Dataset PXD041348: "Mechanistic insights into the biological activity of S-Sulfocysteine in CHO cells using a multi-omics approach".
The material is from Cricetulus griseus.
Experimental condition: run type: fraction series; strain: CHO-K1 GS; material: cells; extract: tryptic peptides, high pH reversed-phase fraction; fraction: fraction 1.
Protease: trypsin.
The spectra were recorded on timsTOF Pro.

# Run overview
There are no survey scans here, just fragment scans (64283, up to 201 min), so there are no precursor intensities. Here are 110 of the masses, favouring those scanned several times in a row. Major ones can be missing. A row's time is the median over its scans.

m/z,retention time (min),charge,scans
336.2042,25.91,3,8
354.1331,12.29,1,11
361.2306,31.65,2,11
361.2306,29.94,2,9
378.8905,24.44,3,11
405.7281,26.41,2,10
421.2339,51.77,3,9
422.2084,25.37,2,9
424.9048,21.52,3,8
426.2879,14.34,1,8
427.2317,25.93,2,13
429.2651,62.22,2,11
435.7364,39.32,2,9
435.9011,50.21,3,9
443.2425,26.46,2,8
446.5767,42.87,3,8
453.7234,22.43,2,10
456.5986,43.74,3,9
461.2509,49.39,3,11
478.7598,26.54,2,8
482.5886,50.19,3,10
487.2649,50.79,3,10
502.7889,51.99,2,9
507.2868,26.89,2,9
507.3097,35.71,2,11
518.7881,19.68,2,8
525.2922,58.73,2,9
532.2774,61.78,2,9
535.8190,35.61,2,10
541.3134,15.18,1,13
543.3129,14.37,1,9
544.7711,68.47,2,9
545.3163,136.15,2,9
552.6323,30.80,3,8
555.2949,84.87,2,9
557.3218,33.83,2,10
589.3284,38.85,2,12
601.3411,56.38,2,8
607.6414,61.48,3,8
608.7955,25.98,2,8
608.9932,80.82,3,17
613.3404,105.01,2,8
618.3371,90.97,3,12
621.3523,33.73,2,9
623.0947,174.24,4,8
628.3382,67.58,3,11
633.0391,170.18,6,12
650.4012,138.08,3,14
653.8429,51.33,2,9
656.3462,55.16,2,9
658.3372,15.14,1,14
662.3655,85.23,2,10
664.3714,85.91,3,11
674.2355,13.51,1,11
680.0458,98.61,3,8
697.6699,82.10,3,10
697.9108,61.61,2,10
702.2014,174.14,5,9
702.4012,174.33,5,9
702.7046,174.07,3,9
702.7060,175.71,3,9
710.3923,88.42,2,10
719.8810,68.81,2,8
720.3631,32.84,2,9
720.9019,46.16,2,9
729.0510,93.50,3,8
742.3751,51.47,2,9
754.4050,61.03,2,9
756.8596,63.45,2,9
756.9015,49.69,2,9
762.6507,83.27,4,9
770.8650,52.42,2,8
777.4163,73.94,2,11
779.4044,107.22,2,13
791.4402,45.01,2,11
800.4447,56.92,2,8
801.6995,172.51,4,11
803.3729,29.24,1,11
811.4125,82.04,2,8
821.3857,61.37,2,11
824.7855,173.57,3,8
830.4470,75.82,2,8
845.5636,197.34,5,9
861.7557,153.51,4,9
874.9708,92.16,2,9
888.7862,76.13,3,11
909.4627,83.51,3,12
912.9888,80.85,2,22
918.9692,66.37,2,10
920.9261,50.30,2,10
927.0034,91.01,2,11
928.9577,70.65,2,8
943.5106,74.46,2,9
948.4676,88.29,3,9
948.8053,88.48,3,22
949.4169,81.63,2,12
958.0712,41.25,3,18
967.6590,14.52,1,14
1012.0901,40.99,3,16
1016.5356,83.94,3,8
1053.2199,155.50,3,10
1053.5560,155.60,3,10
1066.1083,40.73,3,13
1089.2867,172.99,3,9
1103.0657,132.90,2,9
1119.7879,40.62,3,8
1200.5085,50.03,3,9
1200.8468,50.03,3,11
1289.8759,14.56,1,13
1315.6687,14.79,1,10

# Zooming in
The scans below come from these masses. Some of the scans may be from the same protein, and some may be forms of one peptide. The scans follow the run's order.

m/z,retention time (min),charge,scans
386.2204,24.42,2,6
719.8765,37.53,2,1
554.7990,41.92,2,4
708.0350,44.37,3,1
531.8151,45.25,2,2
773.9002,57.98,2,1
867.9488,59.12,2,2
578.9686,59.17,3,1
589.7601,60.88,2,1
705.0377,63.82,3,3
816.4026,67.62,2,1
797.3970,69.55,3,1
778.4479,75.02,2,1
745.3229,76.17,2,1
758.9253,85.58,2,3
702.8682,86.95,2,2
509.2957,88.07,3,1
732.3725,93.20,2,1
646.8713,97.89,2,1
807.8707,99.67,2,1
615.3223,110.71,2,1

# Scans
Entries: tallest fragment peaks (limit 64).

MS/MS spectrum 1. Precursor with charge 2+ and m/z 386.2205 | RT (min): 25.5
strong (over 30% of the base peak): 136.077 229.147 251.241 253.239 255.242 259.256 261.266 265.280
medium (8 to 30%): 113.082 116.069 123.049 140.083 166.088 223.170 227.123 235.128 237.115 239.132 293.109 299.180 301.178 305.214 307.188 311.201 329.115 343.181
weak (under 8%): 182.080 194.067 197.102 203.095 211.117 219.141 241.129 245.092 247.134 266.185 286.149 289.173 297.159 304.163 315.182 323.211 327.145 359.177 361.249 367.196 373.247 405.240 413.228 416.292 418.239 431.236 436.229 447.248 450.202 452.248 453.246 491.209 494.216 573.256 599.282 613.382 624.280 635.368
Fragment matches: -
Match: unidentified

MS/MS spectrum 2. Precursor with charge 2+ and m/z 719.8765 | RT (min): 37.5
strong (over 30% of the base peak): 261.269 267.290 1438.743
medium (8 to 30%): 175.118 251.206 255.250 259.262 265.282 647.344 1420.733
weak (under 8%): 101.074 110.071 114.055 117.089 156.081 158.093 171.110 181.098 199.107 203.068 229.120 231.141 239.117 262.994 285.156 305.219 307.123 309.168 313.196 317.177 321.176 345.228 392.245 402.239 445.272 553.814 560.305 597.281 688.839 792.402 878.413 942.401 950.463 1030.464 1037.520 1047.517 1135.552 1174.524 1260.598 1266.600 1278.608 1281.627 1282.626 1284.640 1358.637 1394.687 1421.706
Fragment matches: {"175.118": "y1", "402.239": "y3", "560.305": "y5", "647.344": "y6", "1047.517": "y10", "392.245": "b1", "792.402": "b5", "950.463": "b7", "1037.520": "b8", "158.093": "y1-NH3", "1030.464": "y10-NH3", "1438.743": "prec"}
Match: [TMTpro]-SPTSDSASVQR [more likely than not, 80%]

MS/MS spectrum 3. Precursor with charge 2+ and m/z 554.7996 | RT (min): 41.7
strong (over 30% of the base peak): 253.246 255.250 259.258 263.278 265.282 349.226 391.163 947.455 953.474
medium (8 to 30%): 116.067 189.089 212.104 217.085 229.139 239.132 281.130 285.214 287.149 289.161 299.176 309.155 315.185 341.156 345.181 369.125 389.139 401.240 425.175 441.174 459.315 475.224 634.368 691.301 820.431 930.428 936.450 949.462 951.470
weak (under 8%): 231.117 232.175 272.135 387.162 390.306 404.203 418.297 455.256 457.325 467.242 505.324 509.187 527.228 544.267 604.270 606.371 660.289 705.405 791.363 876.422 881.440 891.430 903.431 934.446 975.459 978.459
Fragment matches: {"289.161": "y2", "475.224": "y4", "604.270": "y5", "691.301": "y6", "418.297": "b1", "505.324": "b2", "634.368": "b3", "705.405": "b4", "820.431": "b5", "272.135": "y2-NH3", "387.162": "y3-NH3", "390.306": "a1", "606.371": "a3"}
Match: [TMTpro]-LSEADNR [highly likely, 90%]

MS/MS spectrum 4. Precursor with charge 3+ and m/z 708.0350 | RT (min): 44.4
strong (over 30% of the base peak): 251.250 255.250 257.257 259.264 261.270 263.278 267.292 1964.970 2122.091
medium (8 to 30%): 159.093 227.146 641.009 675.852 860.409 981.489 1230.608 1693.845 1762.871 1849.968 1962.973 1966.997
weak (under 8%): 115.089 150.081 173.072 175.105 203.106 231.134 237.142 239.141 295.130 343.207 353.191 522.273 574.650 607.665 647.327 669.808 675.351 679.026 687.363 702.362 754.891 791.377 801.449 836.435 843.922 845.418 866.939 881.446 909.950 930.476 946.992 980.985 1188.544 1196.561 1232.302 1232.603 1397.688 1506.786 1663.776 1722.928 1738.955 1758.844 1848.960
Fragment matches: {"845.418": "y13 2+", "801.449": "b4", "1230.608": "b8", "1848.960": "b11", "702.362": "prec-NH3 3+", "2122.091": "prec", "1849.968": "b11 isotope"}
Match: [TMTpro]-QRPDQEGDK[TMTpro]GEAPS [about even, 50%]

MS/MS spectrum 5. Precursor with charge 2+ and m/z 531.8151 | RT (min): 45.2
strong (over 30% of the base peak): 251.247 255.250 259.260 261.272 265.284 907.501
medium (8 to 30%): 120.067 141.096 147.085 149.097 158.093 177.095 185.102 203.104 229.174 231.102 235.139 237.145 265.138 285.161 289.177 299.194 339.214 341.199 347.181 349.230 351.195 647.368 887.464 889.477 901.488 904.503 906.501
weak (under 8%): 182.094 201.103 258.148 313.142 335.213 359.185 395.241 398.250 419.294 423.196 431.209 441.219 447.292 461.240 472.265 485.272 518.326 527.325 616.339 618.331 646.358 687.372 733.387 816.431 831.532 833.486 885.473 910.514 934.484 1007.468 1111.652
Fragment matches: {"616.339": "y5", "687.372": "y6", "447.292": "b2", "518.326": "b3", "647.368": "b4", "158.093": "y1-NH3", "398.250": "y3-H2O", "419.294": "a2"}
Match: [TMTpro]-AAAEQLR [about even, 55%]

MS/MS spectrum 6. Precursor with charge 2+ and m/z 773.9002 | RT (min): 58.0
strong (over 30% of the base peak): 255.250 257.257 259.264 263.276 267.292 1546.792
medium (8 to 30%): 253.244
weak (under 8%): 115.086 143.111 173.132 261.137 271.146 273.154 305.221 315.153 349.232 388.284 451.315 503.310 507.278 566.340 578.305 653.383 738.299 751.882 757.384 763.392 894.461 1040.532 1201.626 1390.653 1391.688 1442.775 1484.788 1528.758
Fragment matches: {"451.315": "y1", "566.340": "y2", "653.383": "y3", "1040.532": "y7", "507.278": "b2", "578.305": "b3", "763.392": "b5", "1546.792": "prec"}
Match: [TMTpro]-DSAANMSDK[TMTpro] [highly likely, 90%]

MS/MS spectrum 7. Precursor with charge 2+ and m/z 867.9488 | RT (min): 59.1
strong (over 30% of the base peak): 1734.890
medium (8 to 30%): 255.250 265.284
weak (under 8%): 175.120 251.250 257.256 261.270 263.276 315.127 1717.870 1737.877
Fragment matches: {"175.120": "y1", "1734.890": "prec"}
Match: [TMTpro]-TNQVQEENEALR [about even, 60%]

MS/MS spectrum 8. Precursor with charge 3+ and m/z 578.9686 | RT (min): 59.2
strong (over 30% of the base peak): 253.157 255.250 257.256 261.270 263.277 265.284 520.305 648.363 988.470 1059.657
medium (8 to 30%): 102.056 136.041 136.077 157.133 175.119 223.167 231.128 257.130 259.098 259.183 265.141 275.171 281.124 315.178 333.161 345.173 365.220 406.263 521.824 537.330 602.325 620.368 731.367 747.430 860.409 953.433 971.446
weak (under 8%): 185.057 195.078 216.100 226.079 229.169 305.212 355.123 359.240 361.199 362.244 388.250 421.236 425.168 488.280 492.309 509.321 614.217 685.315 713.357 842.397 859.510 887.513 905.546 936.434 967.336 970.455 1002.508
Fragment matches: {"175.119": "y1", "359.240": "y3", "488.280": "y4", "602.325": "y5", "731.367": "y6", "860.409": "y7", "988.470": "y8", "406.263": "b1", "520.305": "b2", "648.363": "b3", "747.430": "b4", "713.357": "y6-H2O", "842.397": "y7-H2O", "970.455": "y8-H2O", "971.446": "y8-NH3", "492.309": "a2", "620.368": "a3", "102.056": "immonium E", "305.212": "intact tag"}
Match: [TMTpro]-TNQVQEENEALR [almost certain, 99%]

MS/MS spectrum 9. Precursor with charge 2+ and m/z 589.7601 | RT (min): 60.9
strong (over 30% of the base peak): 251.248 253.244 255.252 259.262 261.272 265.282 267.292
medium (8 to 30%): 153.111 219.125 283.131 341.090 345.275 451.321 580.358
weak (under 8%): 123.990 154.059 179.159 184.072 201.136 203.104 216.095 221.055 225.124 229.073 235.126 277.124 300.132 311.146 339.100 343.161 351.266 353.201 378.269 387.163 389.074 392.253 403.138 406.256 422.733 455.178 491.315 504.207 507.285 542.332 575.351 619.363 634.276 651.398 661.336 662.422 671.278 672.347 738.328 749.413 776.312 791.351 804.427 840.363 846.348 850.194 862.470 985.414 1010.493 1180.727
Fragment matches: -
Match: none found

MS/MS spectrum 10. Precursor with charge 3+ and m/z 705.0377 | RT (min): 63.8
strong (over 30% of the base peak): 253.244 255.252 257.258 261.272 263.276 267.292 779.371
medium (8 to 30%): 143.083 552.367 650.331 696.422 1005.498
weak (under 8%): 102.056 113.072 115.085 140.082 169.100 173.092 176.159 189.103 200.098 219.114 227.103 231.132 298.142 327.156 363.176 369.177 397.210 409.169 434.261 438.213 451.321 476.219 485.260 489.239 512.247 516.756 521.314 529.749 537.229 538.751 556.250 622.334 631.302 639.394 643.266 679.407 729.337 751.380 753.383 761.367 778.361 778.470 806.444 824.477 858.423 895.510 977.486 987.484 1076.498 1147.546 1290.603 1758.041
Fragment matches: {"451.321": "y1", "552.367": "y2", "639.394": "y3", "696.422": "y4", "824.477": "y5", "895.510": "y6", "434.261": "b1", "650.331": "b3", "779.371": "b4", "1076.498": "b7", "1147.546": "b8", "679.407": "y4-NH3", "761.367": "b4-H2O", "858.423": "b5-H2O", "622.334": "a3", "751.380": "a4", "298.142": "int(PEA)", "369.177": "int(PEAA)", "102.056": "immonium E"}
Match: [TMTpro]-ESEEPEAAAAQGSTK[TMTpro] [almost certain, 99%]

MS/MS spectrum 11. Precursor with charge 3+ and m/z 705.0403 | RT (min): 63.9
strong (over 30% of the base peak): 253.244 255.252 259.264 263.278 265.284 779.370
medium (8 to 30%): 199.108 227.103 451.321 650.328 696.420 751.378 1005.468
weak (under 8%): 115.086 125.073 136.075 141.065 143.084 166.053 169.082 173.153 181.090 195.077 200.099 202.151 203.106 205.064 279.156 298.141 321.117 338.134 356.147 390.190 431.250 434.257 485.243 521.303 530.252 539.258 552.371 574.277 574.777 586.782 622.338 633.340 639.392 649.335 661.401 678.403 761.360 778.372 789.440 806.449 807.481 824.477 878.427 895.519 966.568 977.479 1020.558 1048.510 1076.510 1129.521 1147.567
The same precursor as scan 10 and at about the same time. Shared peaks include scan 10's b4, b7, y1, y2, y3, y4, y5 and y6.
Fragment matches: {"451.321": "y1", "552.371": "y2", "639.392": "y3", "696.420": "y4", "824.477": "y5", "895.519": "y6", "966.568": "y7", "434.257": "b1", "650.328": "b3", "779.370": "b4", "1005.468": "b6", "1076.510": "b7", "678.403": "y4-H2O", "1020.558": "y8-NH3", "761.360": "b4-H2O", "1129.521": "b8-H2O", "622.338": "a3", "751.378": "a4", "977.479": "a6", "1048.510": "a7", "298.141": "int(PEA)", "338.134": "int(EEP-H2O)", "356.147": "int(EEP)"}
Match: [TMTpro]-ESEEPEAAAAQGSTK[TMTpro] [highly likely, 90%]

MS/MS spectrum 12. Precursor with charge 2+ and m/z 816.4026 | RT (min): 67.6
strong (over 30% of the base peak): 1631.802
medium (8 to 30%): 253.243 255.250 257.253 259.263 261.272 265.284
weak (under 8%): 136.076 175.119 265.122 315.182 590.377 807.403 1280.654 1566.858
Fragment matches: {"175.119": "y1", "590.377": "b3", "807.403": "prec-H2O 2+", "1631.802": "prec", "136.076": "immonium Y"}
Match: [TMTpro]-SVVEYEAQC[Carbamidomethyl]SR [about even, 60%]

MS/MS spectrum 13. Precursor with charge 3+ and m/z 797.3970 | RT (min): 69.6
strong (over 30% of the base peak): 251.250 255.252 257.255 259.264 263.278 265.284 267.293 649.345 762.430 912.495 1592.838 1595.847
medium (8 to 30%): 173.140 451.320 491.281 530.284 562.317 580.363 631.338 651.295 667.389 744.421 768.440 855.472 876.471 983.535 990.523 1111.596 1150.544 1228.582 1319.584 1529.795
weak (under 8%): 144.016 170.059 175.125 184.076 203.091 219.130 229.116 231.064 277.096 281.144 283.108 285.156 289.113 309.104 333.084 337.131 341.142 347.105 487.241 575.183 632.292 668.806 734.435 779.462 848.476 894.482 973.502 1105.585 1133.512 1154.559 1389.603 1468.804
Fragment matches: {"451.320": "y1", "580.363": "y2", "667.389": "y3", "768.440": "y4", "855.472": "y5", "912.495": "y6", "983.535": "y7", "1111.596": "y9", "491.281": "b2", "562.317": "b3", "649.345": "b4", "762.430": "b5", "876.471": "b6", "990.523": "b7", "1150.544": "b8", "894.482": "y6-H2O", "631.338": "b4-H2O", "744.421": "b5-H2O", "973.502": "b7-NH3", "1133.512": "b8-NH3", "1319.584": "b10-NH3", "734.435": "a5", "848.476": "a6"}
Match: [TMTpro]-ADASLNNC[Carbamidomethyl]EGAAGSTSEK[TMTpro] [almost certain, 99%]

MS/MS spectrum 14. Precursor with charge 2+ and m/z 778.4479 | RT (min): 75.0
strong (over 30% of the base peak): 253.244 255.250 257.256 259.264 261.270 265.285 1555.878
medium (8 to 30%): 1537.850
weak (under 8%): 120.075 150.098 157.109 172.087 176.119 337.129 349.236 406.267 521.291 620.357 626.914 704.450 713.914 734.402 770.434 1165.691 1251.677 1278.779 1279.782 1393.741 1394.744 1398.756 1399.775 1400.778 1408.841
Fragment matches: {"406.267": "b1", "521.291": "b2", "620.357": "b3", "734.402": "b4", "1279.782": "b6", "1408.841": "b7", "1555.878": "prec"}
Match: [TMTpro]-TDVNK[TMTpro]IEE [highly likely, 85%]

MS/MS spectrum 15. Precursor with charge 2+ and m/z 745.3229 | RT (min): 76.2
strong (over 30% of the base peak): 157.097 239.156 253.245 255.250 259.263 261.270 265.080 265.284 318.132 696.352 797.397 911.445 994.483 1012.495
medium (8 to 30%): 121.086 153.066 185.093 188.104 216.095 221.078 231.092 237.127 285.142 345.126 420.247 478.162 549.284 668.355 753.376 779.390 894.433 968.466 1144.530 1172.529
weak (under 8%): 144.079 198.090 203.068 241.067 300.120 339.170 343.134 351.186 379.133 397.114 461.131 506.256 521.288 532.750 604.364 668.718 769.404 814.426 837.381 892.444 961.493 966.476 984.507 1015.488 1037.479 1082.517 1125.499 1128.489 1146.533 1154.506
Fragment matches: {"221.078": "y2", "318.132": "y3", "478.162": "y4", "420.247": "b1", "549.284": "b2", "696.352": "b3", "797.397": "b4", "911.445": "b5", "1012.495": "b6", "1172.529": "b7", "203.068": "y2-H2O", "300.120": "y3-H2O", "779.390": "b4-H2O", "894.433": "b5-NH3", "994.483": "b6-H2O", "1154.506": "b7-H2O", "521.288": "a2", "668.355": "a3", "769.404": "a4", "1144.530": "a7", "345.126": "int(C[Carbamidomethyl]PS)"}
Match: [TMTpro]-DEFTNTC[Carbamidomethyl]PSD [almost certain, 99%]

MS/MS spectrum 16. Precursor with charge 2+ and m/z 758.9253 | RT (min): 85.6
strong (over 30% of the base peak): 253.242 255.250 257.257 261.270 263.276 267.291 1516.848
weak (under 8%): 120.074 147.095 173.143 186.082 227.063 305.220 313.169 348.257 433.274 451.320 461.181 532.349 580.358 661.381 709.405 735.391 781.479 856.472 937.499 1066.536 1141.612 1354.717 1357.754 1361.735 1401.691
Fragment matches: {"451.320": "y1", "580.358": "y2", "709.405": "y3", "856.472": "y4", "1141.612": "y7", "433.274": "b2", "532.349": "b3", "661.381": "b4", "937.499": "b6", "1066.536": "b7", "348.257": "a1", "1516.848": "prec"}
Match: [TMTpro]-AGVEFEEK[TMTpro] [highly likely, 90%]

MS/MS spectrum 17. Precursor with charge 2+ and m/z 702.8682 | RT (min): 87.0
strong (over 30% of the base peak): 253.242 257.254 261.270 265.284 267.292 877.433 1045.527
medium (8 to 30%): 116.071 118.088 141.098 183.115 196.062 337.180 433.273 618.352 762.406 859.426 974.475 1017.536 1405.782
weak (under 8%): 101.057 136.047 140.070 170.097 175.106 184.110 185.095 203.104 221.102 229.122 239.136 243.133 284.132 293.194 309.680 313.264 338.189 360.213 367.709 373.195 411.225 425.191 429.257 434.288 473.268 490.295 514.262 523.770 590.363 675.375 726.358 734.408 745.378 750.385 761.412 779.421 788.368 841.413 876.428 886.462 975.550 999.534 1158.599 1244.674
Fragment matches: {"118.088": "y1", "360.213": "y3", "433.273": "b1", "490.295": "b2", "618.352": "b3", "675.375": "b4", "762.406": "b5", "877.433": "b6", "1045.527": "b8", "1158.599": "b9", "473.268": "b2-NH3", "745.378": "b5-NH3", "859.426": "b6-H2O", "590.363": "a3", "734.408": "a5", "411.225": "int(PAIE)"}
Match: [TMTpro]-QGQGSDPAIEV [almost certain, 99%]

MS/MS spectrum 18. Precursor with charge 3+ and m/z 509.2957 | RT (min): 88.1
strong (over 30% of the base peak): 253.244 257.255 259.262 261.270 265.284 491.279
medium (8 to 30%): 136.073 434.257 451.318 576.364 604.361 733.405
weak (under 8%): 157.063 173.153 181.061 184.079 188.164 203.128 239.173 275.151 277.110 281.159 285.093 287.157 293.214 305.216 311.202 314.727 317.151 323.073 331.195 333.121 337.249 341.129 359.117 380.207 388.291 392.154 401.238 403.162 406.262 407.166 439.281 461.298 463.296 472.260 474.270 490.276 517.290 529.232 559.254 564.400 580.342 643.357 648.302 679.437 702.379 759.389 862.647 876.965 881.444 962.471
Fragment matches: {"451.318": "y1", "564.400": "y2", "679.437": "y3", "434.257": "b1", "491.279": "b2", "604.361": "b3", "733.405": "b4", "962.471": "b6", "406.262": "a1", "576.364": "a3", "305.216": "intact tag"}
Match: [TMTpro]-EGLENDLK[TMTpro] [almost certain, 99%]

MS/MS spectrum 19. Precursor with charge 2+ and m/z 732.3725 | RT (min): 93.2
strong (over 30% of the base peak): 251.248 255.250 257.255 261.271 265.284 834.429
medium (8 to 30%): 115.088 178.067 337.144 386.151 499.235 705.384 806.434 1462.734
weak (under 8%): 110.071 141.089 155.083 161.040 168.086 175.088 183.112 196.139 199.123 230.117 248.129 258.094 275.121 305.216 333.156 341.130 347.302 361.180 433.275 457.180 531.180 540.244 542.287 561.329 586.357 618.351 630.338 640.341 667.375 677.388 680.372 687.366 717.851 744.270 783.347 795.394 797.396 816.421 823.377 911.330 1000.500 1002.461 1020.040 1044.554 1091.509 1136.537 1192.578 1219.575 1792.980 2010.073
Fragment matches: {"630.338": "y5", "433.275": "b1", "561.329": "b2", "618.351": "b3", "705.384": "b4", "834.429": "b5", "1091.509": "b7", "1219.575": "b8", "687.366": "b4-H2O", "816.421": "b5-H2O", "677.388": "a4", "806.434": "a5", "386.151": "int(PC[Carbamidomethyl]Q)", "499.235": "int(PC[Carbamidomethyl]QI)", "305.216": "intact tag"}
Match: [TMTpro]-QQGSEPC[Carbamidomethyl]QIL [almost certain, 99%]

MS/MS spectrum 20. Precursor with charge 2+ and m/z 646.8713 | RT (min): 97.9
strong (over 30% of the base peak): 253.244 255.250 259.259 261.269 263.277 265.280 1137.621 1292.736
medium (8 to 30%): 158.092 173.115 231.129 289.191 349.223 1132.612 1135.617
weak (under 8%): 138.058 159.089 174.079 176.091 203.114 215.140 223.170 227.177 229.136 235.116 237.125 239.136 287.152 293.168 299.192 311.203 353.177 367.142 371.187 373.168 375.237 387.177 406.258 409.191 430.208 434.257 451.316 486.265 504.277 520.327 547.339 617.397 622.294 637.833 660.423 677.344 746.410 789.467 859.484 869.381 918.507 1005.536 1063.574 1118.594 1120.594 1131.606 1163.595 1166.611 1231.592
Fragment matches: {"375.237": "y3", "504.277": "y4", "746.410": "y6", "859.484": "y7", "434.257": "b1", "547.339": "b2", "660.423": "b3", "789.467": "b4", "918.507": "b5", "1005.536": "b6", "158.092": "y1-NH3", "486.265": "y4-H2O", "406.258": "a1", "1292.736": "prec"}
Match: [TMTpro]-EILEESLR [highly likely, 90%]

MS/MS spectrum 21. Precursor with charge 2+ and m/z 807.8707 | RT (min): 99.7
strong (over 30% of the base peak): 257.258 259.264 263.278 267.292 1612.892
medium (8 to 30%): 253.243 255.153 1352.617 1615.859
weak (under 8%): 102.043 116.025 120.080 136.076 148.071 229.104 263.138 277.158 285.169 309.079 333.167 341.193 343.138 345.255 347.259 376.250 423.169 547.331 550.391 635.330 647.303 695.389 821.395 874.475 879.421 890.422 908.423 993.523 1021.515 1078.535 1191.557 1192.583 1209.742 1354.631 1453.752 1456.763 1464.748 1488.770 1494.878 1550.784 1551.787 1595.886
Fragment matches: {"263.138": "y2", "423.169": "y3", "376.250": "b1", "635.330": "b4", "821.395": "b6", "908.423": "b7", "1021.515": "b8", "1078.535": "b9", "1192.583": "b10", "1352.617": "b11", "890.422": "b7-H2O", "120.080": "immonium F"}
Match: [TMTpro]-AGSDGESIGNC[Carbamidomethyl]PF [highly likely, 90%]

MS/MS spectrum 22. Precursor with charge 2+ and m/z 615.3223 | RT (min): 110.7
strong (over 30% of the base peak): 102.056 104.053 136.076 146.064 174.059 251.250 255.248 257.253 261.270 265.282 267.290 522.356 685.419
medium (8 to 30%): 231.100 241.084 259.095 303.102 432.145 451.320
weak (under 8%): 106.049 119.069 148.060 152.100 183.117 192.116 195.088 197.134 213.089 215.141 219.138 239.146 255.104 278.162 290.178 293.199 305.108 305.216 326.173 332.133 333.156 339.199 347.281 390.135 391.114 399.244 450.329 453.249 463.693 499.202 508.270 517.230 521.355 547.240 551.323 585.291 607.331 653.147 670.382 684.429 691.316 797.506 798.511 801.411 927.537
Fragment matches: {"451.320": "y1", "522.356": "y2", "685.419": "y3", "798.511": "y4", "927.537": "y5", "174.059": "b1", "303.102": "b2", "432.145": "b3", "146.064": "a1", "102.056": "immonium E", "104.053": "immonium M", "136.076": "immonium Y", "305.216": "intact tag"}
Match: [Acetyl]-MEEIYAK[TMTpro] [almost certain, 99%]

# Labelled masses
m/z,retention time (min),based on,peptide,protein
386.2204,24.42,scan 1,unknown,-
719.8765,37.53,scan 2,[TMTpro]-SPTSDSASVQR (uncertain),"Zfand5, if the peptide is right"
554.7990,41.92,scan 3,[TMTpro]-LSEADNR,Ssr3
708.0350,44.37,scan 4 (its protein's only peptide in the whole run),[TMTpro]-QRPDQEGDK[TMTpro]GEAPS (uncertain),"Protoheme IX farnesyltransferase, mitochondrial (A0A8C2QMP7), if the peptide is right (rests on one peptide)"
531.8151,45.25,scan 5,[TMTpro]-AAAEQLR (uncertain),"B3GAT3, if the peptide is right"
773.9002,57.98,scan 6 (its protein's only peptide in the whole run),[TMTpro]-DSAANMSDK[TMTpro],Mospd2 (rests on one peptide)
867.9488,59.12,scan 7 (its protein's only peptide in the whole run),[TMTpro]-TNQVQEENEALR (uncertain),"Wdr91, if the peptide is right (rests on one peptide)"
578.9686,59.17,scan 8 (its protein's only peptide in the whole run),[TMTpro]-TNQVQEENEALR,Wdr91 (rests on one peptide)
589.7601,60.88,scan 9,unknown,-
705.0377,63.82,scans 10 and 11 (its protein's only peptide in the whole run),[TMTpro]-ESEEPEAAAAQGSTK[TMTpro],DNA-directed RNA polymerase I subunit RPA34 (A0A8C2N2E4) (rests on one peptide)
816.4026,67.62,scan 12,[TMTpro]-SVVEYEAQC[Carbamidomethyl]SR (uncertain),"Polr3c, if the peptide is right"
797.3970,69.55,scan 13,[TMTpro]-ADASLNNC[Carbamidomethyl]EGAAGSTSEK[TMTpro],Zfand5
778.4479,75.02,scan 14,[TMTpro]-TDVNK[TMTpro]IEE,Clic4
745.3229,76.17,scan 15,[TMTpro]-DEFTNTC[Carbamidomethyl]PSD,Clic4
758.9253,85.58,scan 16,[TMTpro]-AGVEFEEK[TMTpro],Glutathione S-transferase (A0A8C2QK40)
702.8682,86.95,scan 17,[TMTpro]-QGQGSDPAIEV,B3GAT3
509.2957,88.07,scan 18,[TMTpro]-EGLENDLK[TMTpro],Pdcd6ip
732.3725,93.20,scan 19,[TMTpro]-QQGSEPC[Carbamidomethyl]QIL,Nup43
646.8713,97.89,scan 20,[TMTpro]-EILEESLR,Pdcd6ip
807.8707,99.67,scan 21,[TMTpro]-AGSDGESIGNC[Carbamidomethyl]PF,Clic4
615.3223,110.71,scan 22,[Acetyl]-MEEIYAK[TMTpro],Nup43

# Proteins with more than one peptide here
- Scans 14, 15 and 21: 3 peptides of Chloride intracellular channel protein (Clic4, A0A8C2M8T3). These scans cover residues 25-37, 86-93 and 228-237 of its 253 residues.
- Scans 18 and 20: 2 peptides of Programmed cell death 6-interacting protein (Pdcd6ip, A0A9J7FXQ8). These scans cover residues 454-461 and 572-579 of its 872 residues.
- Scans 19 and 22: 2 peptides of Nucleoporin Nup43 (Nup43, A0A061IIZ7). These scans cover residues 1-7 and 202-211 of its 380 residues.